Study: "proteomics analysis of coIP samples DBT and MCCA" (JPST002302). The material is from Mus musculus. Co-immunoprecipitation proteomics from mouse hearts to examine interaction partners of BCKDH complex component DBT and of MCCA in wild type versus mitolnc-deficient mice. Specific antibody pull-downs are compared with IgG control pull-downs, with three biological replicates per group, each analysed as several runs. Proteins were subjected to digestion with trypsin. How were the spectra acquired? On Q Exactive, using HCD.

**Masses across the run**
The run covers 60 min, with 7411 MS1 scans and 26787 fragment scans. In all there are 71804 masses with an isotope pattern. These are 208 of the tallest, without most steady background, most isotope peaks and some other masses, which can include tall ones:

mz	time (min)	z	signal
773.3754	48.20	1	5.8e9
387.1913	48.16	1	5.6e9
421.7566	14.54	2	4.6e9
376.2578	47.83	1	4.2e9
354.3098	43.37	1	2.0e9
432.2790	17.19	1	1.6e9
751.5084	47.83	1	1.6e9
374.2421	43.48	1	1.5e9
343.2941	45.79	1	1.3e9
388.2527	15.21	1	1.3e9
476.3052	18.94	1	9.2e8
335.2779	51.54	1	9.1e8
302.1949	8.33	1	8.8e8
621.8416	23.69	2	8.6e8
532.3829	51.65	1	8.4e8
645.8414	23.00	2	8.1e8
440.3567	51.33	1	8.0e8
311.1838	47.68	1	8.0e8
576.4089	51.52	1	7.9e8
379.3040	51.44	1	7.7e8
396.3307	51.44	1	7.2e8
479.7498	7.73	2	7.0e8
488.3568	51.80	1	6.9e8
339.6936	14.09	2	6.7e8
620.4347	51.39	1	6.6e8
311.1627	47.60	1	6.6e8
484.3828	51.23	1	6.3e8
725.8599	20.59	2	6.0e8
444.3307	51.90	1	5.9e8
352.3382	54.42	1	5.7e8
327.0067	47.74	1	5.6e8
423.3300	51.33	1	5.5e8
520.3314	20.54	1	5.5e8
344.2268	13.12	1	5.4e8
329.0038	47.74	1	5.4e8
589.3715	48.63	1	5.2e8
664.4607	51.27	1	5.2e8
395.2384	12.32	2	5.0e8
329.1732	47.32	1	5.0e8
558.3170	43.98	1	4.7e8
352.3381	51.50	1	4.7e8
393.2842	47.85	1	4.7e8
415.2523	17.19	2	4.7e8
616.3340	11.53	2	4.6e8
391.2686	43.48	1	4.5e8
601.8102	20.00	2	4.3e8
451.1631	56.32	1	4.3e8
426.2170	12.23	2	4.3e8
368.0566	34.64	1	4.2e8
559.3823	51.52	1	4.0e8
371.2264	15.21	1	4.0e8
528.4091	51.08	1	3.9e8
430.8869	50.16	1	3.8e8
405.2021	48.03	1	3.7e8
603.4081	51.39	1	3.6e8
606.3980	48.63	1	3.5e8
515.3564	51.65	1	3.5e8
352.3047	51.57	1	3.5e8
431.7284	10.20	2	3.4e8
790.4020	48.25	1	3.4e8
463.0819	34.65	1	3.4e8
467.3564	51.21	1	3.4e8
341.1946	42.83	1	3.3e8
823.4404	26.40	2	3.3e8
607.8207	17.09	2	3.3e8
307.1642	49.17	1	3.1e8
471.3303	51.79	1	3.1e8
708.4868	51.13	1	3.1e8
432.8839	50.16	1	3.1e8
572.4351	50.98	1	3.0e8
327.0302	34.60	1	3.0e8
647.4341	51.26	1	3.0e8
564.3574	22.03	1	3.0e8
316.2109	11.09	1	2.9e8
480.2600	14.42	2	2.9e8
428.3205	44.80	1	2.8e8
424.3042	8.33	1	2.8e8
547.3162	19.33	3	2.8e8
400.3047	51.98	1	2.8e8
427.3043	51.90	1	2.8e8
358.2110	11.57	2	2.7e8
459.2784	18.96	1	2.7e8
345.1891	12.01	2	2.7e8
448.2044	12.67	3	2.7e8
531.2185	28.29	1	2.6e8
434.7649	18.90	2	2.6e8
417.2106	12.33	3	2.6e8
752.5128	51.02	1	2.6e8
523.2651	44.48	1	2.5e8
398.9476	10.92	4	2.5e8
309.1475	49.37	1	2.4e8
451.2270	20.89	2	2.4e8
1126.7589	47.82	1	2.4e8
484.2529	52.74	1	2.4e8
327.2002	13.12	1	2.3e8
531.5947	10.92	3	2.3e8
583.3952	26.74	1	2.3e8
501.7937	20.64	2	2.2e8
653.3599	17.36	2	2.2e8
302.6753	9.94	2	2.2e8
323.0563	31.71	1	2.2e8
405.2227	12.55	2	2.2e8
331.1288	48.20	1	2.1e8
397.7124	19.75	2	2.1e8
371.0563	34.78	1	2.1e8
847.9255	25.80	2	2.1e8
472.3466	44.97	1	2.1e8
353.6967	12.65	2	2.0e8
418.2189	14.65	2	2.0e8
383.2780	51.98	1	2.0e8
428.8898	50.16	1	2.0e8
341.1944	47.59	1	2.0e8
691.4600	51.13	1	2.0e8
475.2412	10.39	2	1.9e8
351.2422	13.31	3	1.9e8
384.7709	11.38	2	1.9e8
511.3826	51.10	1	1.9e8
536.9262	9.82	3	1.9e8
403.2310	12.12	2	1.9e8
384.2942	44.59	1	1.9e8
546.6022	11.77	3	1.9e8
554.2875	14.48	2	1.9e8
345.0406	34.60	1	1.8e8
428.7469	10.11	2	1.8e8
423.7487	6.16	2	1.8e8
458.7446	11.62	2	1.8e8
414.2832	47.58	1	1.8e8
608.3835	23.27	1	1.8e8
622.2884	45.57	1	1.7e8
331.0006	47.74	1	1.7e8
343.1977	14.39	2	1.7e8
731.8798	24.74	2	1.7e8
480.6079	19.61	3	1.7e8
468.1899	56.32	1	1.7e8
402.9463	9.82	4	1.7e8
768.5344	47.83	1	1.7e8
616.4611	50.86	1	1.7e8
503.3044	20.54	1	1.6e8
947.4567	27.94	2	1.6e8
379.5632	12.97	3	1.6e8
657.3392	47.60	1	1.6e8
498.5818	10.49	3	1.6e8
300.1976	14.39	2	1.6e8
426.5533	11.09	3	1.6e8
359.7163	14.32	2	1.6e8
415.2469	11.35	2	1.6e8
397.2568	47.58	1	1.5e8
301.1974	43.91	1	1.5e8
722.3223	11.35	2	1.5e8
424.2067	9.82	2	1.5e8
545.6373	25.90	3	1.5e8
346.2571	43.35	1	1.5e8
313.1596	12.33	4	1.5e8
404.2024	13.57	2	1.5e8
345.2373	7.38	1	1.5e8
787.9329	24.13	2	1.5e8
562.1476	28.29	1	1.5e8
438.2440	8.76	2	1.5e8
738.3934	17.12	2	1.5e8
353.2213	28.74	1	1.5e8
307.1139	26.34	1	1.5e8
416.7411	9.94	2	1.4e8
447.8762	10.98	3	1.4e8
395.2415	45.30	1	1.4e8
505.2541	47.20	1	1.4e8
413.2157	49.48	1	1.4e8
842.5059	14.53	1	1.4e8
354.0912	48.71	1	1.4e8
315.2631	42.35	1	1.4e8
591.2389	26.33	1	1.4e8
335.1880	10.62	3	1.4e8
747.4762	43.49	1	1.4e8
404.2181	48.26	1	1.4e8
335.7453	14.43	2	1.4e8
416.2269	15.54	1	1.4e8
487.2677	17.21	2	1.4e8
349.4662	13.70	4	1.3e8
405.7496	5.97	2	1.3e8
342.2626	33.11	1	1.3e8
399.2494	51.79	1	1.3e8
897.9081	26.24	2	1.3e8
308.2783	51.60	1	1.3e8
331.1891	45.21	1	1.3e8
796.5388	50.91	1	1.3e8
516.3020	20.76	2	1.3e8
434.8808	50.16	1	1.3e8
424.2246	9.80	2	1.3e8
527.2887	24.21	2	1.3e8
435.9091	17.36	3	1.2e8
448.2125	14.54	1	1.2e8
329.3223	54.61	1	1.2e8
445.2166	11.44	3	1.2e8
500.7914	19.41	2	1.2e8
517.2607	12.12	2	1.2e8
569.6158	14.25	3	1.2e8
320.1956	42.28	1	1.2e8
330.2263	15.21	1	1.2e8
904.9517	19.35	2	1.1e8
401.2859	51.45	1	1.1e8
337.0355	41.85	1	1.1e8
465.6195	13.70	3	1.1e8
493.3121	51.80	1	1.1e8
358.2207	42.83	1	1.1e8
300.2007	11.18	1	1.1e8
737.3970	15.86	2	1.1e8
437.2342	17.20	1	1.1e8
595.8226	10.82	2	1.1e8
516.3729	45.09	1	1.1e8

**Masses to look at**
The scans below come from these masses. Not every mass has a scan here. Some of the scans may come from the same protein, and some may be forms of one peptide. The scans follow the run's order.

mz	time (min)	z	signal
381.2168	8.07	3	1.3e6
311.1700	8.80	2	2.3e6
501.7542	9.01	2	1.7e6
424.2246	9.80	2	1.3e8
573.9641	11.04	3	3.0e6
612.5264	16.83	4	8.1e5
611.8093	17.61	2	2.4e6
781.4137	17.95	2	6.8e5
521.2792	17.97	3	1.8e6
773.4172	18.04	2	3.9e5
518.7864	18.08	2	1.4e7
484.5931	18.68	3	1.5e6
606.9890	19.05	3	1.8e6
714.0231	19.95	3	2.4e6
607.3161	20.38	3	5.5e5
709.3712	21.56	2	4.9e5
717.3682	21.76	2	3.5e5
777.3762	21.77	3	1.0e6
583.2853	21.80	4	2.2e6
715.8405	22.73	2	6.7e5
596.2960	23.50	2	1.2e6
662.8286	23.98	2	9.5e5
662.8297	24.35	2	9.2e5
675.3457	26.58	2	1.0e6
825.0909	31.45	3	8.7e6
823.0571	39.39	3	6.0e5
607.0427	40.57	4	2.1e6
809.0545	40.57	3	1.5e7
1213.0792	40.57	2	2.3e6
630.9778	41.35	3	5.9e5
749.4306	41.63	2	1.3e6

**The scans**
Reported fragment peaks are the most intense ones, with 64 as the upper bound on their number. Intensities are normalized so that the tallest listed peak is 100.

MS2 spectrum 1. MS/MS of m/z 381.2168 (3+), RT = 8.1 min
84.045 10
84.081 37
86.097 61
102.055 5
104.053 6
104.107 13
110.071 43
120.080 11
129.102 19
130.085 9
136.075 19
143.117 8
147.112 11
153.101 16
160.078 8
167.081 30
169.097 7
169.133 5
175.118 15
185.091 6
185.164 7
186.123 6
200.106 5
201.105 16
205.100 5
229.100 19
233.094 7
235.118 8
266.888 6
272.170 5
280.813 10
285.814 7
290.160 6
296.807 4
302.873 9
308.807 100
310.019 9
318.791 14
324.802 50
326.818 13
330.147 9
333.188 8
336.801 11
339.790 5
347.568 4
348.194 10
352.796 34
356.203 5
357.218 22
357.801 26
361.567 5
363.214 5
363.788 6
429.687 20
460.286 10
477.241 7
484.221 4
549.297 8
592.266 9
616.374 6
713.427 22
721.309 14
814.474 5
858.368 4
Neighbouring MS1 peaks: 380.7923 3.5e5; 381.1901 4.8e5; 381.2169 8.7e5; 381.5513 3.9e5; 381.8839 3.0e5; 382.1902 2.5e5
Peaks accounted for:
y1 +K: 147.112
y3 +K(+57.02)Q: 460.286
y5 +GV: 616.374
y6 +P: 713.427
y6²⁺: 357.218
y7 +T: 814.474
y9³⁺ +PM: 348.194
y1-H2O: 129.102
y1-NH3: 130.085
a2: 169.133
Q-NH3 immonium: 84.045
K-NH3 immonium: 84.081
M immonium: 104.053
Possible identities:
  VPMTPGVK(+57.02)QK (0.40)
  something unlisted (0.60)
Protein: Sarcoplasmic/endoplasmic reticulum calcium ATPase 2 (Atp2a2, O55143), if the peptide is right

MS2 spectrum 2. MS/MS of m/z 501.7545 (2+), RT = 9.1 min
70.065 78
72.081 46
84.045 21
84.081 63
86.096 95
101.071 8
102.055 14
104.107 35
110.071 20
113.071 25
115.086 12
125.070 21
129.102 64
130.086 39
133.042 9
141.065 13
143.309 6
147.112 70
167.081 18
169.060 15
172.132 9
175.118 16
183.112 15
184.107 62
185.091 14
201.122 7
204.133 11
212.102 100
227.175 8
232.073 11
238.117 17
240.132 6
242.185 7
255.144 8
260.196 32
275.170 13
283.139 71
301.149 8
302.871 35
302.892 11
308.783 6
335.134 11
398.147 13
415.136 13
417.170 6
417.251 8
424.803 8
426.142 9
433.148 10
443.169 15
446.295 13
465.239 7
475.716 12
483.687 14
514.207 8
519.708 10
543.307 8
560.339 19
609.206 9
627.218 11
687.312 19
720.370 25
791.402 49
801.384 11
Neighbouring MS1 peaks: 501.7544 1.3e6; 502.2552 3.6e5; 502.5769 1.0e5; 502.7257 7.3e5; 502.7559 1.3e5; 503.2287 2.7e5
Peaks accounted for:
y1 +K: 147.112
y2 +I: 260.196
y4 +SV: 446.295
y5 +N: 560.339
y6 +C(+57.02): 720.370
y7 +A: 791.402
b2 +(+26.02)-AN: 212.102
b3 +A: 283.139
b4 +C(+57.02): 443.169
y1-H2O: 129.102
y1-NH3: 130.086
y2-H2O: 242.185
y5-NH3: 543.307
b4-NH3: 426.142
b6-NH3: 627.218
a1: 70.065
a2: 184.107
a3: 255.144
int AC(+57.02): 232.073
int NSV: 301.149
int AC(+57.02)NS: 433.148
V immonium: 72.081
K-NH3 immonium: 84.081
L/I immonium: 86.096
C(cam) immonium: 133.042
Possible identities:
  (+26.02)-ANAC(+57.02)NSVIK (0.90)
Protein: Sarcoplasmic/endoplasmic reticulum calcium ATPase 2 (Atp2a2, O55143)

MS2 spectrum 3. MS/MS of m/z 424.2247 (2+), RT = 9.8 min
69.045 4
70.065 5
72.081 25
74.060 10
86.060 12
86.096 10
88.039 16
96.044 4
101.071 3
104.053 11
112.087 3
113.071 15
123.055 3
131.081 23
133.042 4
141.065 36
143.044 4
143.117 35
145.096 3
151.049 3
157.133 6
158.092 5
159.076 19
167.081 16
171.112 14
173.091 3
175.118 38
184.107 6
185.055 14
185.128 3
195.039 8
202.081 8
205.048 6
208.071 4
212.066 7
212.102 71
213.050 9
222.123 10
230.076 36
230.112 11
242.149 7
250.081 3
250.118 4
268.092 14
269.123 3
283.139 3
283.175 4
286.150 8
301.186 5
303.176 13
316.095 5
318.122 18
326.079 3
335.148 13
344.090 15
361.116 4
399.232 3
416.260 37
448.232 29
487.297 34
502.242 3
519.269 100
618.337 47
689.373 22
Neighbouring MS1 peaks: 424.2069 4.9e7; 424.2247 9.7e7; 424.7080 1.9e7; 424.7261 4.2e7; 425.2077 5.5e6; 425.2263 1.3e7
Peaks accounted for:
y1 +R: 175.118
y2 +C(+57.02): 335.148
y3 +I: 448.232
y4 +A: 519.269
y5 +V: 618.337
y6 +A: 689.373
b2 +GT: 159.076
b3 +A: 230.112
y1-NH3: 158.092
y2-NH3: 318.122
y4-NH3: 502.242
b2-H2O: 141.065
b3-H2O: 212.102
a2: 131.081
int AV-CO: 143.117
int TA-CO: 145.096
int AI-CO: 157.133
int AV: 171.112
int TA: 173.091
int AI: 185.128
int AVA: 242.149
V immonium: 72.081
T immonium: 74.060
L/I immonium: 86.096
R-NH3 immonium: 112.087
C(cam) immonium: 133.042
Possible identities:
  GTAVAIC(+57.02)R (0.99)
Protein: Sarcoplasmic/endoplasmic reticulum calcium ATPase 2 (Atp2a2, O55143) (or a close relative)

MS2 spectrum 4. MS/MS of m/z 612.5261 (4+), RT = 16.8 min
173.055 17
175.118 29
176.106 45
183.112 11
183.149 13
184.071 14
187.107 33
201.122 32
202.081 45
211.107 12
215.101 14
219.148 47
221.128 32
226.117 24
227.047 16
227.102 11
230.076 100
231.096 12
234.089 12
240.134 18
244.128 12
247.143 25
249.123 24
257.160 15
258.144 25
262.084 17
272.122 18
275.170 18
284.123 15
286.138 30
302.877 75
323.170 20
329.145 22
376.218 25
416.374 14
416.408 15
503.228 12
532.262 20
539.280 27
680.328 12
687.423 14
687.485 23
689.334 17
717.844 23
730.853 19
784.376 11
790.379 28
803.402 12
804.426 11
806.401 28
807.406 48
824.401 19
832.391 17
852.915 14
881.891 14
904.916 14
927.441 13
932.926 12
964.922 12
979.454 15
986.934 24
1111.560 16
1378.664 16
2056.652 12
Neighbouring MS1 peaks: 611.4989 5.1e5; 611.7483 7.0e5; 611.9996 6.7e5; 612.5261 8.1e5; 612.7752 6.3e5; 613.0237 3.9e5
Peaks accounted for:
y2 +QK: 275.170
b2 +GD: 173.055
b3 +V: 272.122
b4 +G: 329.145
b6 +LP: 539.280
b9 +GMP: 824.401
y2-H2O: 257.160
y2-NH3: 258.144
a3: 244.128
Possible identities:
  GDVGLPGMPGSMEHVDMGSMKGQK picked at isotope +2 (0.30)
  GDVGLPGMPGSMEHVDMGSMKGQ(+0.98)K picked at isotope +1 (0.05)
  something unlisted (0.65)
Deamidation and a 13C precursor both add about 1 Da.
Protein: Collagen alpha-1(IV) chain (Col4a1, P02463), if the peptide is right

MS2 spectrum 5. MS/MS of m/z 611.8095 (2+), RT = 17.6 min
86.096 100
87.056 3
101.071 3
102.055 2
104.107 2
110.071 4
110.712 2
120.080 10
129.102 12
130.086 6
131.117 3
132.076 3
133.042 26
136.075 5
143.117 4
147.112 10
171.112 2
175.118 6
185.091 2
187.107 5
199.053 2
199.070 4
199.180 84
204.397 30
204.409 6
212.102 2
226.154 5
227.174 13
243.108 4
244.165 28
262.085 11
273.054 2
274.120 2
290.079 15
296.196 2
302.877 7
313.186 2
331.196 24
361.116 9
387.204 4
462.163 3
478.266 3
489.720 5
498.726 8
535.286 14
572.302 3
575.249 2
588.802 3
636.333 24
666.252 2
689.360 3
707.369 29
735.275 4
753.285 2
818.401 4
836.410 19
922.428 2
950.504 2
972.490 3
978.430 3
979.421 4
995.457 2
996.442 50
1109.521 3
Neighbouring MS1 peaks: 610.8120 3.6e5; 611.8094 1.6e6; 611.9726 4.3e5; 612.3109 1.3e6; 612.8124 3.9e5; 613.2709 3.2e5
Peaks accounted for:
y1 +K: 147.112
y2 +P: 244.165
y3 +S: 331.196
y4 +F: 478.266
y5 +G: 535.286
y6 +T: 636.333
y7 +A: 707.369
y8 +Q(+0.98): 836.410
y9 +C(+57.02): 996.442
y9²⁺: 498.726
y10 +I: 1109.521
b2 +LI: 227.174
b3 +C(+57.02): 387.204
y1-H2O: 129.102
y1-NH3: 130.086
y2-H2O: 226.154
y3-H2O: 313.186
y7-H2O: 689.360
y8-H2O: 818.401
y9-H2O: 978.430
y9-NH3: 979.421
y9-H2O²⁺: 489.720
a2: 199.180
int SP: 185.091
int C(+57.02)Q(+0.98)-CO: 262.085
int IC(+57.02): 274.120
int C(+57.02)Q(+0.98): 290.079
int C(+57.02)Q(+0.98)A: 361.116
int C(+57.02)Q(+0.98)AT: 462.163
L/I immonium: 86.096
F immonium: 120.080
C(cam) immonium: 133.042
Possible identities:
  LIC(+57.02)Q(+0.98)ATGFSPK (0.99)

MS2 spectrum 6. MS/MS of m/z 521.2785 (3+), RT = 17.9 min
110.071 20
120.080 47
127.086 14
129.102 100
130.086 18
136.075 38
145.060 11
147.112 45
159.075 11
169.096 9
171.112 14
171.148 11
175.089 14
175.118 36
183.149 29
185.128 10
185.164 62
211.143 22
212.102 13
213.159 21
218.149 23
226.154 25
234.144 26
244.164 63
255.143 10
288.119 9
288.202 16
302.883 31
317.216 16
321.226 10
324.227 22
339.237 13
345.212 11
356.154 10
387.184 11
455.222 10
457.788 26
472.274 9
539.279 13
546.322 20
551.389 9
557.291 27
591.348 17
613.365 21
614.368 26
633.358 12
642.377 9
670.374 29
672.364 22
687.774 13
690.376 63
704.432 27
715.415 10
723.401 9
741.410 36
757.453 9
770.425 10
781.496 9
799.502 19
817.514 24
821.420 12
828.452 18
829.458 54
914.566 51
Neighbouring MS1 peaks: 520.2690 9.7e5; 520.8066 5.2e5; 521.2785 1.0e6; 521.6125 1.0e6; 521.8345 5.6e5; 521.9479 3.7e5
Peaks accounted for:
y1 +K: 147.112
y2 +A: 218.149
y3 +V: 317.216
y6 +GTA: 546.322
y7 +S: 633.358
y8 +G: 690.376
y9 +M: 821.420
b1 +(+42.01)-K: 171.112
b3 +SE: 387.184
b5 +IG: 557.291
b6 +I: 670.374
b7 +A: 741.410
y1-H2O: 129.102
y1-NH3: 130.086
y5-NH3: 472.274
y8-H2O: 672.364
b5-H2O: 539.279
b7-H2O: 723.401
a6: 642.377
Possible identities:
  (+42.01)-KSEIGIAMGSGTAVAK (0.85)
  something unlisted (0.15)
Protein: Sarcoplasmic/endoplasmic reticulum calcium ATPase 2 (Atp2a2, O55143)

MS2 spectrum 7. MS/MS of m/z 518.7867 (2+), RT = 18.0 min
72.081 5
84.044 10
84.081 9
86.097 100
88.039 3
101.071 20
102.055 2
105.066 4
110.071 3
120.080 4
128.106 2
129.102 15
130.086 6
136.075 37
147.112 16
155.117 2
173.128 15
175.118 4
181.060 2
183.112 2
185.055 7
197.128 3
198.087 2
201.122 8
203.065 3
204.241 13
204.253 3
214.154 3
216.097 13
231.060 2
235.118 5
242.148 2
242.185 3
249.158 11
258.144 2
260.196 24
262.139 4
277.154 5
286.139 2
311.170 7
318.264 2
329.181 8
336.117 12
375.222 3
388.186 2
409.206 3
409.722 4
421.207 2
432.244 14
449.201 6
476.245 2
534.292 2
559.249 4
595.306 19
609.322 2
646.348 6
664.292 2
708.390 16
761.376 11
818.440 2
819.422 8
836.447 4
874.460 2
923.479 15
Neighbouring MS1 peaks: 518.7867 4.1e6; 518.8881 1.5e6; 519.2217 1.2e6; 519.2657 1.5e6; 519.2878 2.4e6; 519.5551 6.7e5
Peaks accounted for:
y1 +K: 147.112
y2 +L: 260.196
y3 +D: 375.222
y4 +G: 432.244
y5 +Y: 595.306
y6 +L: 708.390
y7 +Q: 836.447
y8 +S: 923.479
b2 +IS: 201.122
b3 +Q: 329.181
y1-H2O: 129.102
y1-NH3: 130.086
y2-H2O: 242.185
y7-H2O: 818.440
y7-NH3: 819.422
y7-H2O²⁺: 409.722
b2-H2O: 183.112
b3-H2O: 311.170
a2: 173.128
int SQ-H2O: 198.087
int QL-CO: 214.154
int SQ: 216.097
int QL: 242.148
int GDL: 286.139
int YGD: 336.117
Q-NH3 immonium: 84.044
K-NH3 immonium: 84.081
L/I immonium: 86.097
D immonium: 88.039
Q immonium: 101.071
Y immonium: 136.075
Possible identities:
  ISQLYGDLK (0.99)
Protein: Succinate dehydrogenase [ubiquinone] flavoprotein subunit, mitochondrial (Sdha, Q8K2B3)
Likely co-fragmented peptide: YLDGLTAER, charge 2, m/z 519.27; its peaks: y1 175.118, b2 277.154, b4 449.201, y4 476.245, y6 646.348, y7 761.376, y8 874.460

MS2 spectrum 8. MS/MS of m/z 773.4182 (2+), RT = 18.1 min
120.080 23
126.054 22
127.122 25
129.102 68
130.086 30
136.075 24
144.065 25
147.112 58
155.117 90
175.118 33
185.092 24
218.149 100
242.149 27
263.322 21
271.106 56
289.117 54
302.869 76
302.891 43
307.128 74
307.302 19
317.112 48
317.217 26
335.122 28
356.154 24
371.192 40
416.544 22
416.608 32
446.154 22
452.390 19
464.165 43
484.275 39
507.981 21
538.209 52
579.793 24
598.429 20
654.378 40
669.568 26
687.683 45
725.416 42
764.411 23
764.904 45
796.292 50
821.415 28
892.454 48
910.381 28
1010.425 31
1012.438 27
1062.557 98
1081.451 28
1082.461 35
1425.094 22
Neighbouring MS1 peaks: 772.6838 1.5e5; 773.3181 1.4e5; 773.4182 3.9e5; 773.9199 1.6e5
Relative to scan 6, the neutral mass is about 15.99 Da lighter. Recurring here: that scan's y1, y2, y3 and y9. Shifted by that mass: that scan's b1 to 155.117, b3 to 371.192, b6 to 654.378, b7 to 725.416.
Peaks accounted for:
y1 +K: 147.112
y2 +A: 218.149
y3 +V: 317.217
y9: 821.415
y10 +A: 892.454
y12 +GI: 1062.557
b1 +(+26.02)-K: 155.117
b2 +S: 242.149
b3 +E: 371.192
b4 +I: 484.275
b6 +GI: 654.378
b7 +A: 725.416
b12²⁺: 579.793
y1-H2O: 129.102
y1-NH3: 130.086
a1: 127.122
p-H2O²⁺: 764.411
p-NH3²⁺: 764.904
Possible identities:
  (+26.02)-KSEIGIAMGSGTAVAK (0.75)
  something unlisted (0.25)
Protein: Sarcoplasmic/endoplasmic reticulum calcium ATPase 2 (Atp2a2, O55143), if the peptide is right

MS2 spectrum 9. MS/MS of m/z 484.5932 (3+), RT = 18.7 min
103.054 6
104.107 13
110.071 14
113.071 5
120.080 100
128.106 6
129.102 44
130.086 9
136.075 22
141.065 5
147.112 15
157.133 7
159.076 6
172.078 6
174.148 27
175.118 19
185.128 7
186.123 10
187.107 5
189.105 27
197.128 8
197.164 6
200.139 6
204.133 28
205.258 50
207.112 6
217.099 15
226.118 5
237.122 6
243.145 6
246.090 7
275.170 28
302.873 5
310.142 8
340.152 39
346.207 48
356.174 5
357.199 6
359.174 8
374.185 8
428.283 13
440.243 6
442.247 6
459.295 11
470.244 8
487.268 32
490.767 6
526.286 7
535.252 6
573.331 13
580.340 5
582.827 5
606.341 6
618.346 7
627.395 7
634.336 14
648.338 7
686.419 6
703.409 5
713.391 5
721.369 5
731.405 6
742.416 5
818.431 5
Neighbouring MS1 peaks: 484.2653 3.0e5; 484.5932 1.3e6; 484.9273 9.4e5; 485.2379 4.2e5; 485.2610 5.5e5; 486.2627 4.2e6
Peaks accounted for:
y1 +K: 147.112
y2 +G: 204.133
y3 +A: 275.170
y4 +A: 346.207
y5 +I: 459.295
y6 +N: 573.331
y8 +GT: 731.405
y9 +S: 818.431
b2 +KN: 243.145
b3 +M: 374.185
b4 +L: 487.268
b5 +F: 634.336
b6 +S: 721.369
y1-H2O: 129.102
y1-NH3: 130.086
y2-H2O: 186.123
y2-NH3: 187.107
y8-H2O: 713.391
y8-H2O²⁺: 357.199
b2-NH3: 226.118
b2-H2O²⁺: 113.071
b3-H2O: 356.174
b4-NH3: 470.244
a5: 606.341
int GT-H2O: 141.065
int IA-CO: 157.133
int GT: 159.076
int IA: 185.128
int NM: 246.090
int NML: 359.174
F immonium: 120.080
Possible identities:
  KNMLFSGTNIAAGK (0.99)
Protein: Sarcoplasmic/endoplasmic reticulum calcium ATPase 2 (Atp2a2, O55143) (or a close relative)

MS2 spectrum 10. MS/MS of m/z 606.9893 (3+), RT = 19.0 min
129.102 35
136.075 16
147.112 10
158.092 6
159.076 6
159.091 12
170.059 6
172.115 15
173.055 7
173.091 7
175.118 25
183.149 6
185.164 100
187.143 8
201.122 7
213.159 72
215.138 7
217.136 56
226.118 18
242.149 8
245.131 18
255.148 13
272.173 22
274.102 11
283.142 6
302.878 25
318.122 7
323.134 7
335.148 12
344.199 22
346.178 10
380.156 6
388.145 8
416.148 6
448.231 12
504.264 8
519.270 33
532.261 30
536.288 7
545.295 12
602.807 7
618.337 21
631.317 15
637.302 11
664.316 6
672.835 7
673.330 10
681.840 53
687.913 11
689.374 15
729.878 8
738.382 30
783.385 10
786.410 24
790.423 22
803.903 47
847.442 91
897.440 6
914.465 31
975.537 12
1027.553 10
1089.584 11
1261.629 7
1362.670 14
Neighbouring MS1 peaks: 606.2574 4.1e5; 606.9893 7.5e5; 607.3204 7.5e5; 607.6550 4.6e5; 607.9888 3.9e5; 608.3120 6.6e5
Relative to scan 3, this peptide measures about 971.51 Da heavier. The peaks in common include scan 3's y1, y2, y3, y4, y5 and y6.
Peaks accounted for:
y1 +R: 175.118
y2 +C(+57.02): 335.148
y3 +I: 448.231
y4 +A: 519.270
y5 +V: 618.337
y6 +A: 689.374
y7 +T: 790.423
y8 +G: 847.442
y9 +K: 975.537
y10 +N: 1089.584
y10²⁺: 545.295
y11²⁺ +D: 602.807
y12 +G: 1261.629
y12²⁺: 631.317
y13 +T: 1362.670
y13²⁺: 681.840
y14²⁺ +I: 738.382
y15²⁺ +M: 803.903
b2 +VI: 213.159
b3 +M: 344.199
y1-NH3: 158.092
y2-NH3: 318.122
y10-H2O²⁺: 536.288
y13-H2O²⁺: 672.835
y13-NH3²⁺: 673.330
a2: 185.164
int TG: 159.076
int GD: 173.055
int TA: 173.091
int IT-CO: 187.143
int IT: 215.138
int IM-CO: 217.136
int AVA: 242.149
int IM: 245.131
int TGD: 274.102
int MIT: 346.178
int TGDN: 388.145
Possible identities:
  VIMITGDNKGTAVAIC(+57.02)R (0.99)
Protein: Sarcoplasmic/endoplasmic reticulum calcium ATPase 2 (Atp2a2, O55143)

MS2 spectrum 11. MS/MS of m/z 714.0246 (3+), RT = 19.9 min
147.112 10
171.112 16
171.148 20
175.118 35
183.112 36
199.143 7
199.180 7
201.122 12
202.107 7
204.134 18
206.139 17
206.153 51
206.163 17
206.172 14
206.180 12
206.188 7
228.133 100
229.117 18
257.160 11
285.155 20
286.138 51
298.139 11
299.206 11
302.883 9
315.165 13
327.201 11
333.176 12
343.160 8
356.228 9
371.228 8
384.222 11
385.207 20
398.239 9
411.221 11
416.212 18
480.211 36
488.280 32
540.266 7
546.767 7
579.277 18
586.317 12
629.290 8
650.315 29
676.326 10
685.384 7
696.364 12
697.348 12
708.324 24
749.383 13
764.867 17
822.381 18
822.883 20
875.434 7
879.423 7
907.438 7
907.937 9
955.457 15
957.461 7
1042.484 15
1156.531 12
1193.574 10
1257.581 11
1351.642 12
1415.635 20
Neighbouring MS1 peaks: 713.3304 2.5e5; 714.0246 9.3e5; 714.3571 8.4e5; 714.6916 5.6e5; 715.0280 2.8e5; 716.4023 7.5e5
Peaks accounted for:
y1 +K: 147.112
y4 +GPP: 398.239
y12: 1257.581
y12²⁺: 629.290
y14 +SA: 1415.635
y14²⁺: 708.324
y20²⁺: 907.438
b2 +GI: 171.112
y20²⁺ M+1: 907.937
Possible identities:
  GIRAAGAGASAPSTQATC(+57.02)NGPPK (0.80)
  something unlisted (0.20)
Protein: Leucine-rich repeat and calponin homology domain-containing protein 4 (Lrch4, Q921G6), if the peptide is right

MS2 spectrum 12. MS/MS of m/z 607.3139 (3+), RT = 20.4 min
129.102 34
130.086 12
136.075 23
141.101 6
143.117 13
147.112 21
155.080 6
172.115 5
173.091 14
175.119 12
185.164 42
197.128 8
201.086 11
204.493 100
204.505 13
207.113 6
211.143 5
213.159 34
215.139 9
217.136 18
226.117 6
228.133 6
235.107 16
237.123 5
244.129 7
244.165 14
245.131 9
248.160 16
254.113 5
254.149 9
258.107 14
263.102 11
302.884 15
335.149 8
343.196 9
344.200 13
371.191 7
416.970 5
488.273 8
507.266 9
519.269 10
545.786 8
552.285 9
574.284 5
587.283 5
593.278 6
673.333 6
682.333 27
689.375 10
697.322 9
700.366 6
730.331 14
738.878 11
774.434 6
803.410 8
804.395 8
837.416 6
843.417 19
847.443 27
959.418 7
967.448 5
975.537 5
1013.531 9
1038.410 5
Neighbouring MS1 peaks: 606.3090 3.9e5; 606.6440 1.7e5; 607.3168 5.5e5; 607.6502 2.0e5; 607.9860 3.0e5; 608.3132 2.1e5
Against scan 10, the neutral mass is about 0.97 Da heavier. The peaks in common include that scan's b2, b3, y1, y2, y4, y6, y8 and y9. Shifted by that mass, divided by the ion's charge: scan 10's y10²⁺ to 545.786, y13²⁺ to 682.333, y14²⁺ to 738.878, y15²⁺ to 804.395.
Peaks accounted for:
y1 +R: 175.119
y2 +C(+57.02): 335.149
y4 +AI: 519.269
y6 +AV: 689.375
y8 +GT: 847.443
y9 +K: 975.537
y9²⁺: 488.273
y10²⁺ +N(+0.98): 545.786
y13²⁺ +TGD: 682.333
y14²⁺ +I: 738.878
y15²⁺ +M: 804.395
b2 +VI: 213.159
b3 +M: 344.200
y13-H2O²⁺: 673.333
a2: 185.164
int TAVA: 343.196
Possible identities:
  VIMITGDN(+0.98)KGTAVAIC(+57.02)R (0.98)
Protein: Sarcoplasmic/endoplasmic reticulum calcium ATPase 2 (Atp2a2, O55143)

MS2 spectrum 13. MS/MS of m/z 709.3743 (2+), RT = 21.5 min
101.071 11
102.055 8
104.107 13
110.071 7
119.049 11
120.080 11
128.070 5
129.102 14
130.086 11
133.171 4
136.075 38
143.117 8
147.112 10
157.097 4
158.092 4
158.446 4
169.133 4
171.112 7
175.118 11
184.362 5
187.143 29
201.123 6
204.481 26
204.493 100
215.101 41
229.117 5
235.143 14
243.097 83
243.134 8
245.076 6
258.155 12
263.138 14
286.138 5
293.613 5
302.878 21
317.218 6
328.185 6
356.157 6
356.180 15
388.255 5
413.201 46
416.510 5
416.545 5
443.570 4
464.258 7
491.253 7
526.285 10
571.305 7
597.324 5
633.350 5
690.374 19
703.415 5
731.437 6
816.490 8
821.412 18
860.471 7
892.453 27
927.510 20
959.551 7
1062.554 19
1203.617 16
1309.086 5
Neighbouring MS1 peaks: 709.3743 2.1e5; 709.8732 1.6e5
Peaks accounted for:
y1 +K: 147.112
y3 +VA: 317.218
y4 +A: 388.255
y7 +SGT: 633.350
y8 +G: 690.374
y9 +M: 821.412
y10 +A: 892.453
y12 +GI: 1062.554
b2 +(+42.01)-AE: 243.097
b3 +I: 356.180
b4 +G: 413.201
b5 +I: 526.285
b6 +A: 597.324
y1-H2O: 129.102
y1-NH3: 130.086
y2-NH3: 201.123
a2: 215.101
a3: 328.185
E immonium: 102.055
Possible identities:
  (+42.01)-AEIGIAMGSGTAVAK (0.90)
Protein: Sarcoplasmic/endoplasmic reticulum calcium ATPase 1 (Atp2a1, Q8R429) (or a close relative)

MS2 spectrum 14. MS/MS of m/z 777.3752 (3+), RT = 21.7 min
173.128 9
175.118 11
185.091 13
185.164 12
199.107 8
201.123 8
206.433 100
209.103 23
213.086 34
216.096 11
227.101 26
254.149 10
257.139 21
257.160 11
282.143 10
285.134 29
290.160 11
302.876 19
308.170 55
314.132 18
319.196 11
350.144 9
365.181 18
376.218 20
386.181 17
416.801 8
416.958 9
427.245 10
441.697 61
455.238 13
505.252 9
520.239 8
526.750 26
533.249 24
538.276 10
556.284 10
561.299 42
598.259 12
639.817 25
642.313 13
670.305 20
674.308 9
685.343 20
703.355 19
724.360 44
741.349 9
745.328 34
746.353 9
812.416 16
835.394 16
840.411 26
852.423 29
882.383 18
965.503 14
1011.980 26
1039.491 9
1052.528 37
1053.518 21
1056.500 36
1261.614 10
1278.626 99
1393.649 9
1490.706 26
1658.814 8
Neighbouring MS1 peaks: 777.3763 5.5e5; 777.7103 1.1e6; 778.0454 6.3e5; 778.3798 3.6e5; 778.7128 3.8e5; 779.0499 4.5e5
Peaks accounted for:
y3 +TQK: 376.218
y5 +GQ: 561.299
y6 +Y: 724.360
y7 +Q: 852.423
y8 +L: 965.503
y9 +S: 1052.528
y11 +PE: 1278.626
y11²⁺: 639.817
y12 +D: 1393.649
y13 +P: 1490.706
y17²⁺: 1011.980
b3 +VAH: 308.170
b4 +F: 455.238
b5 +T: 556.284
b6 +F: 703.355
b7 +H: 840.411
b9²⁺ +PD: 526.750
y2-H2O: 257.160
y7-NH3: 835.394
b3-H2O: 290.160
b5-H2O: 538.276
b6-H2O: 685.343
b12-H2O²⁺: 674.308
a4: 427.245
a7: 812.416
int SL-CO: 173.128
int PD-CO: 185.091
int PE-CO: 199.107
int SL: 201.123
int AH: 209.103
int PD: 213.086
int PE: 227.101
int HF-CO: 257.139
int HF: 285.134
int PES: 314.132
int HPD: 350.144
int HFT: 386.181
int HFTF: 533.249
Possible identities:
  VAHFTFHPDPESLQYGQTQK (0.99)
Protein: 2-oxoisovalerate dehydrogenase subunit beta, mitochondrial (Bckdhb, Q6P3A8)

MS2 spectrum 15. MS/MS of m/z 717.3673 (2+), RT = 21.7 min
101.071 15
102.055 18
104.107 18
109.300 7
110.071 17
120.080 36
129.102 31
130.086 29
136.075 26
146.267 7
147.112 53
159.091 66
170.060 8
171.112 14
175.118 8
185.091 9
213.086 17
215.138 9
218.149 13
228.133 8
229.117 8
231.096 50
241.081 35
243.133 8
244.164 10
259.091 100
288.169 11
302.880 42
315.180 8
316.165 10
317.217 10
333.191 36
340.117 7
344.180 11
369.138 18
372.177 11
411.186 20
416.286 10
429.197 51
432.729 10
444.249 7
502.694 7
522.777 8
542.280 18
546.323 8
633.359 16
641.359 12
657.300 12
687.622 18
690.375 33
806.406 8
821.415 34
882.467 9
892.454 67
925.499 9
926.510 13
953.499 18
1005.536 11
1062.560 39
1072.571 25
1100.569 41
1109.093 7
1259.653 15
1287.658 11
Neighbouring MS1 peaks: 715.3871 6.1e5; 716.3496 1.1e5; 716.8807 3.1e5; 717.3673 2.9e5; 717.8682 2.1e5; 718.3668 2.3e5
Against scan 6, the neutral mass is about 128.09 Da lighter. Recurring here: scan 6's y1, y2, y3, y6, y7, y8 and y9. Moved by the same mass: that scan's b3 to 259.091 (b2 here), b5 to 429.197 (b4 here), b6 to 542.280 (b5 here).
Peaks accounted for:
y1 +K: 147.112
y2 +A: 218.149
y3 +V: 317.217
y6 +GTA: 546.323
y7 +S: 633.359
y8 +G: 690.375
y9 +M: 821.415
y10 +A: 892.454
y11 +I: 1005.536
y12 +G: 1062.560
b2 +(+42.01)-SE: 259.091
b3 +I: 372.177
b4 +G: 429.197
b5 +I: 542.280
y1-H2O: 129.102
y1-NH3: 130.086
y12-H2O²⁺: 522.777
y14-NH3: 1287.658
b2-H2O: 241.081
b4-H2O: 411.186
a1: 102.055
a2: 231.096
a3: 344.180
int IG: 171.112
int EI-CO: 215.138
int EI: 243.133
int IAM: 316.165
Possible identities:
  (+42.01)-SEIGIAMGSGTAVAK (0.85)
  something unlisted (0.15)
Protein: Sarcoplasmic/endoplasmic reticulum calcium ATPase 2 (Atp2a2, O55143)

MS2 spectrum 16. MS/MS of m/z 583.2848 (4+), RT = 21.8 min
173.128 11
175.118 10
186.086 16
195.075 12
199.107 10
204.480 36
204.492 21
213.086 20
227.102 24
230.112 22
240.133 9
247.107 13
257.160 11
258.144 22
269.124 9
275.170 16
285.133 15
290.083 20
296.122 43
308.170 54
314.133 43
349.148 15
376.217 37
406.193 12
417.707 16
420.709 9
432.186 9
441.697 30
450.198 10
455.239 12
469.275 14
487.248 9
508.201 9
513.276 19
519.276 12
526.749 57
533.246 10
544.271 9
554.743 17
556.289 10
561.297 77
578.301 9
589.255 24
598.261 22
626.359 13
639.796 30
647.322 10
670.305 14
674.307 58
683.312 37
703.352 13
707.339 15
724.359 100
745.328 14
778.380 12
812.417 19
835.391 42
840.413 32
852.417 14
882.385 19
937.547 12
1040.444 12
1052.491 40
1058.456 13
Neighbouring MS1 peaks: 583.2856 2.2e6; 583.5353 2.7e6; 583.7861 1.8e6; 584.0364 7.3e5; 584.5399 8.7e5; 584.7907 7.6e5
The same neutral mass as scan 14, at another charge and at about the same time. Shared peaks include that scan's b5, b6, b7, b9²⁺, y3, y5, y6 and y7.
Peaks accounted for:
y2 +QK: 275.170
y3 +T: 376.217
y5 +GQ: 561.297
y6 +Y: 724.359
y7 +Q: 852.417
b3 +VAH: 308.170
b4 +F: 455.239
b5 +T: 556.289
b6 +F: 703.352
b7 +H: 840.413
b7²⁺: 420.709
b9 +PD: 1052.491
b9²⁺: 526.749
b11²⁺ +PE: 639.796
b12²⁺ +S: 683.312
y2-H2O: 257.160
y2-NH3: 258.144
y4-NH3: 487.248
y5-NH3: 544.271
y6-NH3: 707.339
y7-NH3: 835.391
y7-H2O²⁺: 417.707
b12-H2O²⁺: 674.307
a7: 812.417
int GQ: 186.086
int PE-CO: 199.107
int PD: 213.086
int PE: 227.102
int QT: 230.112
int HF: 285.133
int PES-H2O: 296.122
int PES: 314.133
int QYG: 349.148
int YGQT: 450.198
int HFTF: 533.246
Possible identities:
  VAHFTFHPDPESLQYGQTQK (0.99)
Protein: 2-oxoisovalerate dehydrogenase subunit beta, mitochondrial (Bckdhb, Q6P3A8)

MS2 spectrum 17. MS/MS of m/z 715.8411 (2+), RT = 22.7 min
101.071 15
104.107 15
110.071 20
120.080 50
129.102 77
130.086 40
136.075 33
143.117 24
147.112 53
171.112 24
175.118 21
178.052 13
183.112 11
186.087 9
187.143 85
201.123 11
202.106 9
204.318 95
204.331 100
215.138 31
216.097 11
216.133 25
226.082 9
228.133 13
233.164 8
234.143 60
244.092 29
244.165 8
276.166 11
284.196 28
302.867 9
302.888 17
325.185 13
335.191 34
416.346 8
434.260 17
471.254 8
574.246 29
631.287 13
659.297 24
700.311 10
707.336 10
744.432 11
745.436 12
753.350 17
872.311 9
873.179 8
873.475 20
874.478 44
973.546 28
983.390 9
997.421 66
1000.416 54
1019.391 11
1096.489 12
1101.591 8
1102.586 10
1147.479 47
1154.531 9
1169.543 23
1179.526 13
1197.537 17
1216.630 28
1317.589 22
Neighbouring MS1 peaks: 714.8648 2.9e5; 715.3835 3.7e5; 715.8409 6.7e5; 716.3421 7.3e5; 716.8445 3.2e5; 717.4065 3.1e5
Peaks accounted for:
y1 +K: 147.112
y2 +S: 234.143
y3 +T: 335.191
y4 +V: 434.260
y6 +E(+21.98)D: 700.311
y9 +GQD: 1000.416
y10 +F: 1147.479
y10²⁺: 574.246
y12 +GI: 1317.589
y12²⁺: 659.297
b2 +IG: 171.112
b3 +I: 284.196
b9: 997.421
b10 +V: 1096.489
b11 +T: 1197.537
y1-H2O: 129.102
y1-NH3: 130.086
y2-H2O: 216.133
y9-NH3: 983.390
b11-H2O: 1179.526
a2: 143.117
a11: 1169.543
int VT-H2O: 183.112
int GQ: 186.087
int VT: 201.123
int QD-CO: 216.097
int QD: 244.092
Q immonium: 101.071
F immonium: 120.080
Possible identities:
  IGIFGQDEDVTSK plus a sodium ion in place of a proton (+21.982 Da), site not determined (0.90)
Protein: Sarcoplasmic/endoplasmic reticulum calcium ATPase 2 (Atp2a2, O55143)

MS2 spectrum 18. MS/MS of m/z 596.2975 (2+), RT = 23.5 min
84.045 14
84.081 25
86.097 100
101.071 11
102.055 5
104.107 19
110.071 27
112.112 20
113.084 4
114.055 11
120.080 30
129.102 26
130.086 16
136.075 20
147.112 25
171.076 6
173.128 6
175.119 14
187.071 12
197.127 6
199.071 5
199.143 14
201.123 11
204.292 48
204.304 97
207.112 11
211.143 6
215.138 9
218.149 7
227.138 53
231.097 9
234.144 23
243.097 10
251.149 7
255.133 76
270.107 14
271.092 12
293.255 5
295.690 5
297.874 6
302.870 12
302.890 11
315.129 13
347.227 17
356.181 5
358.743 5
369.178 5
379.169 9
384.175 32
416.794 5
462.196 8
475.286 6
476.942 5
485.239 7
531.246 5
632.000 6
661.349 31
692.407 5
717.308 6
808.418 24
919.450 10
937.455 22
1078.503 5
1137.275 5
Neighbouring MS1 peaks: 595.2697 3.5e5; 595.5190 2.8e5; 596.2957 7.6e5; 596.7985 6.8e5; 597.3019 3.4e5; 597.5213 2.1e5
Peaks accounted for:
y1 +K: 147.112
y2 +S: 234.144
y3 +L: 347.227
y4 +Q: 475.286
y6 +GE: 661.349
y7 +F: 808.418
y8 +E: 937.455
b2 +(+26.02)-LD: 255.133
b3 +E: 384.175
b4 +F: 531.246
b6 +GE: 717.308
y1-H2O: 129.102
y1-NH3: 130.086
y8-H2O: 919.450
a1: 112.112
a2: 227.138
a3: 356.181
int LS-CO: 173.128
int GE: 187.071
int LS: 201.123
int GEQ: 315.129
int FGEQ: 462.196
E-H2O immonium: 84.045
K-NH3 immonium: 84.081
L/I immonium: 86.097
Q immonium: 101.071
E immonium: 102.055
F immonium: 120.080
Possible identities:
  (+26.02)-LDEFGEQLSK (0.65)
  something unlisted (0.35)
Protein: Sarcoplasmic/endoplasmic reticulum calcium ATPase 2 (Atp2a2, O55143) (or a close relative), if the peptide is right

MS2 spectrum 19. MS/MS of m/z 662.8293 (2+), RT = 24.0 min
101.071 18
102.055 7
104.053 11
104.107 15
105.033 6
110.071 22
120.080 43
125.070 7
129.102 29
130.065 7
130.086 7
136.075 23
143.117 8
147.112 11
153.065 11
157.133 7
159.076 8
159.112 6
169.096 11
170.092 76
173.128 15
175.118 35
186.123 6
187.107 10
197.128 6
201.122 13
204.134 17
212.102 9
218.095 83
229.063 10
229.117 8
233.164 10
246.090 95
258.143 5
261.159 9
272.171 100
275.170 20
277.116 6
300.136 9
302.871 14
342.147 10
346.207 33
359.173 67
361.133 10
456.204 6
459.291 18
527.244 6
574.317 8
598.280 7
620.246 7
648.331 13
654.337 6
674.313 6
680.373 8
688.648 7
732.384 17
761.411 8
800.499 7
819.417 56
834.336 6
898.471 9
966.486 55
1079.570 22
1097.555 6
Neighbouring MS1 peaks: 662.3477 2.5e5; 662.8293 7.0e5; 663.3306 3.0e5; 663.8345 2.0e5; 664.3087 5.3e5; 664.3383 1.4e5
Compared with scan 9, the neutral mass is about 127.11 Da lighter. Recurring here: scan 9's y1, y2, y3, y4 and y5.
Peaks accounted for:
y1 +K: 147.112
y2 +G: 204.134
y3 +A: 275.170
y4 +A: 346.207
y5 +I: 459.291
y6 +N(+0.98): 574.317
y8 +GT: 732.384
y9 +S: 819.417
y10 +F: 966.486
y11 +L: 1079.570
b2 +NM: 246.090
b3 +L: 359.173
y1-H2O: 129.102
y1-NH3: 130.086
y2-H2O: 186.123
y2-NH3: 187.107
y3-NH3: 258.143
b2-NH3: 229.063
b3-NH3: 342.147
a2: 218.095
int GT: 159.076
int N(+0.98)I-CO: 201.122
int N(+0.98)I: 229.117
int LF-CO: 233.164
int LF: 261.159
int SGTN(+0.98): 361.133
M immonium: 104.053
F immonium: 120.080
Possible identities:
  NMLFSGTN(+0.98)IAAGK (0.99)
Protein: Sarcoplasmic/endoplasmic reticulum calcium ATPase 2 (Atp2a2, O55143) (or a close relative)

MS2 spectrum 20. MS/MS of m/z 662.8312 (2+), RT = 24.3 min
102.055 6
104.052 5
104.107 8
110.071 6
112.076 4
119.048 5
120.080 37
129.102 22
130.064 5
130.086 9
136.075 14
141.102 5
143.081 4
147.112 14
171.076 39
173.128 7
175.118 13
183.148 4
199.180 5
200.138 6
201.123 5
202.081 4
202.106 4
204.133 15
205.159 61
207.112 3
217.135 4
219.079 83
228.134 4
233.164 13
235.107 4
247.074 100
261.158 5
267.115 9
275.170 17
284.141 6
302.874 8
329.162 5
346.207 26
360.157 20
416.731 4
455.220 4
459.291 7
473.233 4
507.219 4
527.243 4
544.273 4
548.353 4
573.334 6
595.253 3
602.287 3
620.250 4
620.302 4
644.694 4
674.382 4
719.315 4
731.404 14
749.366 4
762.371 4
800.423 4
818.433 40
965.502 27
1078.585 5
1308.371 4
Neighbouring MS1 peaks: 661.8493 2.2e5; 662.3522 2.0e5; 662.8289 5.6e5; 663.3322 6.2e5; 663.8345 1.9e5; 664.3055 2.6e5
The same precursor as scan 19 and at about the same time. A modification may sit on another residue here, which would move the fragments between the two sites. The peaks in common include that scan's y1, y2, y3, y4 and y5.
Peaks accounted for:
y1 +K: 147.112
y2 +G: 204.133
y3 +A: 275.170
y4 +A: 346.207
y5 +I: 459.291
y6 +N: 573.334
y7 +T: 674.382
y8 +G: 731.404
y9 +S: 818.433
y10 +F: 965.502
y11 +L: 1078.585
b2 +N(+0.98)M: 247.074
b3 +L: 360.157
y1-H2O: 129.102
y1-NH3: 130.086
y9-H2O: 800.423
a2: 219.079
int AA: 143.081
int NI-CO: 200.138
int FS-CO: 207.112
int NI: 228.134
int LF-CO: 233.164
int FS: 235.107
int LF: 261.158
M immonium: 104.052
F immonium: 120.080
Possible identities:
  N(+0.98)MLFSGTNIAAGK (0.99)
Protein: Sarcoplasmic/endoplasmic reticulum calcium ATPase 2 (Atp2a2, O55143) (or a close relative)

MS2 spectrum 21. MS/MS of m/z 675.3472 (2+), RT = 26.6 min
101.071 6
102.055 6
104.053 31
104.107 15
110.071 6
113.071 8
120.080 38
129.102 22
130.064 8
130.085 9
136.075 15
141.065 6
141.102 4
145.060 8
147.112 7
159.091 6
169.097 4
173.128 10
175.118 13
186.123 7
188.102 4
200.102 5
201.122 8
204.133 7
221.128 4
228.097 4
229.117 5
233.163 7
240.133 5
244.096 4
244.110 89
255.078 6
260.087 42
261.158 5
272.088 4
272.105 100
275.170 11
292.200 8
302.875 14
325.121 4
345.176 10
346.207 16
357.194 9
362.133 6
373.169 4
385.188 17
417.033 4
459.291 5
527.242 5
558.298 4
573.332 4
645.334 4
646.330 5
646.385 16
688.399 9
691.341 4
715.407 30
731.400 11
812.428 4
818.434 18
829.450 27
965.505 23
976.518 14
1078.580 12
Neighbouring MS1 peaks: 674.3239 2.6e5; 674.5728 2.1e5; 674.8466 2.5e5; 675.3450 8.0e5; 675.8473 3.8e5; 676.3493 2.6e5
Compared with scan 20, this peptide measures about 25.03 Da heavier. Recurring here: scan 20's y3, y4, y5, y6, y8, y9, y10 and y11. Shifted by that mass: that scan's b2 to 272.105, b3 to 385.188.
Peaks accounted for:
y1 +K: 147.112
y2 +G: 204.133
y3 +A: 275.170
y4 +A: 346.207
y5 +I: 459.291
y6 +N: 573.332
y8 +GT: 731.400
y9 +S: 818.434
y10 +F: 965.505
y11 +L: 1078.580
b1 +(+26.02)-N: 141.065
b2 +M: 272.105
b3 +L: 385.188
y1-H2O: 129.102
y1-NH3: 130.085
y2-H2O: 186.123
b2-NH3: 255.078
a1: 113.071
a2: 244.110
a3: 357.194
int SG: 145.060
int AAG: 200.102
int LF-CO: 233.163
int LF: 261.158
M immonium: 104.053
F immonium: 120.080
Possible identities:
  (+26.02)-NMLFSGTNIAAGK (0.85)
  something unlisted (0.15)
Protein: Sarcoplasmic/endoplasmic reticulum calcium ATPase 2 (Atp2a2, O55143) (or a close relative)

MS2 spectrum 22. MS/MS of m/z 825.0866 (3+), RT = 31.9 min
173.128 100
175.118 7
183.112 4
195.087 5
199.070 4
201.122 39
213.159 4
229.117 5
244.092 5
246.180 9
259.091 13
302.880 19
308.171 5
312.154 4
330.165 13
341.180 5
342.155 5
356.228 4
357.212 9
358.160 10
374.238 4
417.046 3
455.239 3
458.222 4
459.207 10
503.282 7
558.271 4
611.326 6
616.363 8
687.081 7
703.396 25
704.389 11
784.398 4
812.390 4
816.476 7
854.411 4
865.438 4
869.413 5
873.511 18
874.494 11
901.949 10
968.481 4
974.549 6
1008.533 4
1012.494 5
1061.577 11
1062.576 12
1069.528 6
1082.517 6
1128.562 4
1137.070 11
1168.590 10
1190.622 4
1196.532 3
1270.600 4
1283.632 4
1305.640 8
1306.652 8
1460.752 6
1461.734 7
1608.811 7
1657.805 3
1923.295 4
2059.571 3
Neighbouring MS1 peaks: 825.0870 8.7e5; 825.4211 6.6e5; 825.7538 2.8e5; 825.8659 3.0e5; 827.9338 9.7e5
Peaks accounted for:
y2 +VK: 246.180
y3 +Q: 374.238
y4 +E: 503.282
y5 +L: 616.363
y6 +S: 703.396
y7 +L: 816.476
y8 +G: 873.511
y9 +T: 974.549
y10 +S: 1061.577
y11 +E: 1190.622
y12 +N(+0.98): 1305.640
y14 +GV: 1461.734
y15 +F: 1608.811
y17²⁺ +GH: 901.949
y21²⁺: 1137.070
b2 +TV: 201.122
b3 +E: 330.165
b4 +E: 459.207
b5 +V: 558.271
b8 +LGH: 865.438
b9 +F: 1012.494
b10 +G: 1069.528
b11 +V: 1168.590
b12 +N(+0.98): 1283.632
y3-H2O: 356.228
y3-NH3: 357.212
y21-NH3²⁺: 1128.562
b2-H2O: 183.112
b3-H2O: 312.154
a2: 173.128
int GH: 195.087
int VL: 213.159
int VE: 229.117
int EE: 259.091
int LGH: 308.171
int GHF: 342.155
int VEE: 358.160
int LGHF: 455.239
int SLEQ: 458.222
y10 M+1: 1062.576
y12 M+1: 1306.652
Possible identities:
  TVEEVLGHFGVN(+0.98)ESTGLSLEQVK (0.99)
Protein: Sarcoplasmic/endoplasmic reticulum calcium ATPase 2 (Atp2a2, O55143)

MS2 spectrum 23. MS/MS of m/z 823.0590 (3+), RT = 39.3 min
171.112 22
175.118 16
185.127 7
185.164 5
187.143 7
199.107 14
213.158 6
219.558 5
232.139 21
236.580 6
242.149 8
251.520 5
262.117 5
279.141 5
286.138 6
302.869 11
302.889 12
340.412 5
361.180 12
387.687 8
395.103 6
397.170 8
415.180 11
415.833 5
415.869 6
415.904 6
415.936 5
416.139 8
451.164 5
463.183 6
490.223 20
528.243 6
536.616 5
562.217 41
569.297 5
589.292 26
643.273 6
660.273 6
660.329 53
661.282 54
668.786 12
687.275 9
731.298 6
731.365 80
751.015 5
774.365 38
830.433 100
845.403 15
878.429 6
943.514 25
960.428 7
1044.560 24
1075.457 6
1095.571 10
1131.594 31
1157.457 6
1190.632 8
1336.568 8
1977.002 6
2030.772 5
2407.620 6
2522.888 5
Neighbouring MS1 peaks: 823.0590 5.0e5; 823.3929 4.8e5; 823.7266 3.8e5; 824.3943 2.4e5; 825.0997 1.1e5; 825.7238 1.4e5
Peaks accounted for:
y1 +R: 175.118
y2 +G: 232.139
y3 +E: 361.180
y4 +E: 490.223
y5 +V: 589.292
y6 +A: 660.329
y7 +A: 731.365
y8 +V: 830.433
y9 +I: 943.514
y10 +T: 1044.560
y11 +S: 1131.594
b2 +(+26.02)-TA: 199.107
b3 +S: 286.138
b4 +E: 415.180
b5 +M(+15.99): 562.217
b6 +V: 661.282
b7 +L: 774.365
b8 +A: 845.403
b9 +D: 960.428
b10 +D: 1075.457
b12 +NF: 1336.568
b4-H2O: 397.170
b6-H2O: 643.273
a2: 171.112
int LA: 185.127
int VL-CO: 185.164
int VL: 213.158
int VAA: 242.149
int NF: 262.117
int ADDN: 416.139
int SEM(+15.99)V: 463.183
Possible identities:
  (+26.02)-TASEM(+15.99)VLADDNFSTIVAAVEEGR (0.85)
  something unlisted (0.15)
Protein: Sarcoplasmic/endoplasmic reticulum calcium ATPase 2 (Atp2a2, O55143) (or a close relative)

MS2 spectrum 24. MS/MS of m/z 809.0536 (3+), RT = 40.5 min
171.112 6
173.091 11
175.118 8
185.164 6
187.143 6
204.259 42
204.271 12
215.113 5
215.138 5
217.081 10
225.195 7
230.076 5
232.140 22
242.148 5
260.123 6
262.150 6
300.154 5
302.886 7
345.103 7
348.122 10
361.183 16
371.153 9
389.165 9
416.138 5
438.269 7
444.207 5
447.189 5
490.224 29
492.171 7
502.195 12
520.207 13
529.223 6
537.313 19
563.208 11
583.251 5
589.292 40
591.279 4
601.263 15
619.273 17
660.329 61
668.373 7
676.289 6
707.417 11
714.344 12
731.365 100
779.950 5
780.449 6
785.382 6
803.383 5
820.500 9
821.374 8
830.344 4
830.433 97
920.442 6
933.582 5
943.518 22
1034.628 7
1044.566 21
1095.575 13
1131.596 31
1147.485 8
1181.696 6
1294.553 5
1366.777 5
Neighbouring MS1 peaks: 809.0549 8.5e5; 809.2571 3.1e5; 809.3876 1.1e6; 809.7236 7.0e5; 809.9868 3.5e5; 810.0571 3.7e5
Relative to scan 23, the neutral mass is about 42.02 Da lighter. Shared peaks include that scan's y4, y5, y6, y7, y8, y9, y10 and y11. Moved by the same mass: that scan's b5 to 520.207, b6 to 619.273, b12 to 1294.553.
Peaks accounted for:
y1 +R: 175.118
y2 +G: 232.140
y3 +E: 361.183
y4 +E: 490.224
y5 +V: 589.292
y6 +A: 660.329
y7 +A: 731.365
y8 +V: 830.433
y9 +I: 943.518
y10 +T: 1044.566
y11 +S: 1131.596
b2 +TA: 173.091
b3 +S: 260.123
b4 +E: 389.165
b5 +M: 520.207
b6 +V: 619.273
b11: 1147.485
b12 +F: 1294.553
y2-NH3: 215.113
b4-H2O: 371.153
b5-H2O: 502.195
b6-H2O: 601.263
b7-H2O: 714.344
b8-H2O: 785.382
a6: 591.279
int VA: 171.112
int TI-CO: 187.143
int TI: 215.138
int SE: 217.081
int DN: 230.076
int VAA: 242.148
int LAD: 300.154
int DDN: 345.103
int SEM: 348.122
int ADDN: 416.138
int SEMV: 447.189
int DDNF: 492.171
Possible identities:
  TASEMVLADDNFSTIVAAVEEGR (0.99)
Protein: Sarcoplasmic/endoplasmic reticulum calcium ATPase 2 (Atp2a2, O55143) (or a close relative)

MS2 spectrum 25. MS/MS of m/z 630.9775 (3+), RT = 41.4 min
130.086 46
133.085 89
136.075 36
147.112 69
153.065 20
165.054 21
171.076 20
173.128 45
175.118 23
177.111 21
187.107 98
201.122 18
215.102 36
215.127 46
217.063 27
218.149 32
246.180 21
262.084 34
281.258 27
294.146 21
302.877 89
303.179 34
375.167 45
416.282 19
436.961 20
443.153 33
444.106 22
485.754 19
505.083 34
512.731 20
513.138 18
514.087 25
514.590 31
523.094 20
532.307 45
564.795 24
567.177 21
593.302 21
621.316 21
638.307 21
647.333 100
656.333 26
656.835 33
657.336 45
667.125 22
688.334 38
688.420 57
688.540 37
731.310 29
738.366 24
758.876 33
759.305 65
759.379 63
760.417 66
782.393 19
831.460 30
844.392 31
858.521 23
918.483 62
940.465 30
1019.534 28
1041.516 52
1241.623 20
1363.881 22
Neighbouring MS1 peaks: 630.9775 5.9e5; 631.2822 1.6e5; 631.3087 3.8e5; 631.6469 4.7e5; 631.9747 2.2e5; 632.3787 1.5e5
Peaks accounted for: no assignments
Possible identities: none found

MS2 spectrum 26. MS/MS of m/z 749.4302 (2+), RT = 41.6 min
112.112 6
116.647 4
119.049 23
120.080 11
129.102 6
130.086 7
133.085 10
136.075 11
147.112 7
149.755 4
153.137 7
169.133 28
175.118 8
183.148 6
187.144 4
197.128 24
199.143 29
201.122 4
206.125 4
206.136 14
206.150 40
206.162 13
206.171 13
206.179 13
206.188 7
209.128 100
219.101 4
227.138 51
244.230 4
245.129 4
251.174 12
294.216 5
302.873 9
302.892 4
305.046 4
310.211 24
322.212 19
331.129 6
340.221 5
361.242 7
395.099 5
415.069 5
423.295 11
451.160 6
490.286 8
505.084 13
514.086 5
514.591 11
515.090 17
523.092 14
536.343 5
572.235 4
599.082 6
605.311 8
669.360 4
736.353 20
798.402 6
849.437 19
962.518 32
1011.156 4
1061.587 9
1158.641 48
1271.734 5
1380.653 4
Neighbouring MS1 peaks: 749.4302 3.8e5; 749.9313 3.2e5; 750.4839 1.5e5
Peaks accounted for:
y1 +K: 147.112
y3 +TL: 361.242
y4 +E: 490.286
y5 +D: 605.311
y6 +M: 736.353
y7 +L: 849.437
y8 +I: 962.518
y9 +V: 1061.587
y10 +P: 1158.641
y11 +L: 1271.734
b2 +(+26.02)-IS: 227.138
b3 +L: 340.221
b5 +PV: 536.343
y1-H2O: 129.102
y1-NH3: 130.086
b2-H2O: 209.128
b3-H2O: 322.212
a1: 112.112
a2: 199.143
int PV-CO: 169.133
int PV: 197.128
int SL: 201.122
int LM: 245.129
int LPV: 310.211
int LPVI: 423.295
int PVILMD: 669.360
Possible identities:
  (+26.02)-ISLPVILMDETLK (0.85)
  something unlisted (0.15)
Protein: Sarcoplasmic/endoplasmic reticulum calcium ATPase 2 (Atp2a2, O55143)

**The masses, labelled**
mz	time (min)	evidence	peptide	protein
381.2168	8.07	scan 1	VPMTPGVK(+57.02)QK (only a guess)	Atp2a2, if the peptide is right
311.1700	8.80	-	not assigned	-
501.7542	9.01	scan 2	(+26.02)-ANAC(+57.02)NSVIK	Atp2a2
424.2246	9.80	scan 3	GTAVAIC(+57.02)R	Atp2a2 (or a close relative)
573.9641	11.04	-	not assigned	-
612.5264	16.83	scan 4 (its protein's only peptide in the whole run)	GDVGLPGMPGSMEHVDMGSMKGQK picked at isotope +2 (only a guess)	Col4a1, if the peptide is right (rests on one peptide)
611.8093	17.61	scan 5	LIC(+57.02)Q(+0.98)ATGFSPK	-
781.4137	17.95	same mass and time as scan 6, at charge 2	(+42.01)-KSEIGIAMGSGTAVAK	Atp2a2
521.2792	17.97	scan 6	(+42.01)-KSEIGIAMGSGTAVAK	Atp2a2
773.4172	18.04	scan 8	(+26.02)-KSEIGIAMGSGTAVAK (uncertain)	Atp2a2, if the peptide is right
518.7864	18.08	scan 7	ISQLYGDLK	Sdha
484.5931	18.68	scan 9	KNMLFSGTNIAAGK	Atp2a2 (or a close relative)
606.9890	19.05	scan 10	VIMITGDNKGTAVAIC(+57.02)R	Atp2a2
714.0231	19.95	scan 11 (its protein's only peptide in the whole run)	GIRAAGAGASAPSTQATC(+57.02)NGPPK (uncertain)	Lrch4, if the peptide is right (rests on one peptide)
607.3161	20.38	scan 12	VIMITGDN(+0.98)KGTAVAIC(+57.02)R	Atp2a2
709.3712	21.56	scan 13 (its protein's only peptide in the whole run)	(+42.01)-AEIGIAMGSGTAVAK	Atp2a1 (or a close relative) (rests on one peptide)
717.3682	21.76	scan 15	(+42.01)-SEIGIAMGSGTAVAK	Atp2a2
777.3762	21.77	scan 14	VAHFTFHPDPESLQYGQTQK	Bckdhb
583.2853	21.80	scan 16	VAHFTFHPDPESLQYGQTQK	Bckdhb
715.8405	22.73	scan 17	IGIFGQDEDVTSK and a sodium ion in place of a proton (+21.982 Da), position not fixed by the fragments	Atp2a2
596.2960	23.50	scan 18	(+26.02)-LDEFGEQLSK (uncertain)	Atp2a2 (or a close relative), if the peptide is right
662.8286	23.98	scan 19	NMLFSGTN(+0.98)IAAGK	Atp2a2 (or a close relative)
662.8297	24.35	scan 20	N(+0.98)MLFSGTNIAAGK	Atp2a2 (or a close relative)
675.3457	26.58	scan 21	(+26.02)-NMLFSGTNIAAGK	Atp2a2 (or a close relative)
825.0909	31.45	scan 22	TVEEVLGHFGVN(+0.98)ESTGLSLEQVK	Atp2a2
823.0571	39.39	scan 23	(+26.02)-TASEM(+15.99)VLADDNFSTIVAAVEEGR	Atp2a2 (or a close relative)
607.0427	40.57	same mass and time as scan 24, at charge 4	TASEMVLADDNFSTIVAAVEEGR	Atp2a2 (or a close relative)
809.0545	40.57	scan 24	TASEMVLADDNFSTIVAAVEEGR	Atp2a2 (or a close relative)
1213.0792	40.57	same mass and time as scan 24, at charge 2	TASEMVLADDNFSTIVAAVEEGR	Atp2a2 (or a close relative)
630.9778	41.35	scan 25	not assigned	-
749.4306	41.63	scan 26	(+26.02)-ISLPVILMDETLK	Atp2a2

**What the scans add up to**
- Scans 2, 3, 6, 9, 10, 12, 15, 17, 19, 20, 21, 22, 23, 24 and 26: 11 peptides of Sarcoplasmic/endoplasmic reticulum calcium ATPase 2 (Atp2a2, O55143). These scans cover residues 8-30, 205-218, 468-476, 620-636, 638-650, 712-750 and 972-984 of its 1044 residues. 4 of the peptides could also come from a close relative. Scans 1, 8 and 18 may belong here too.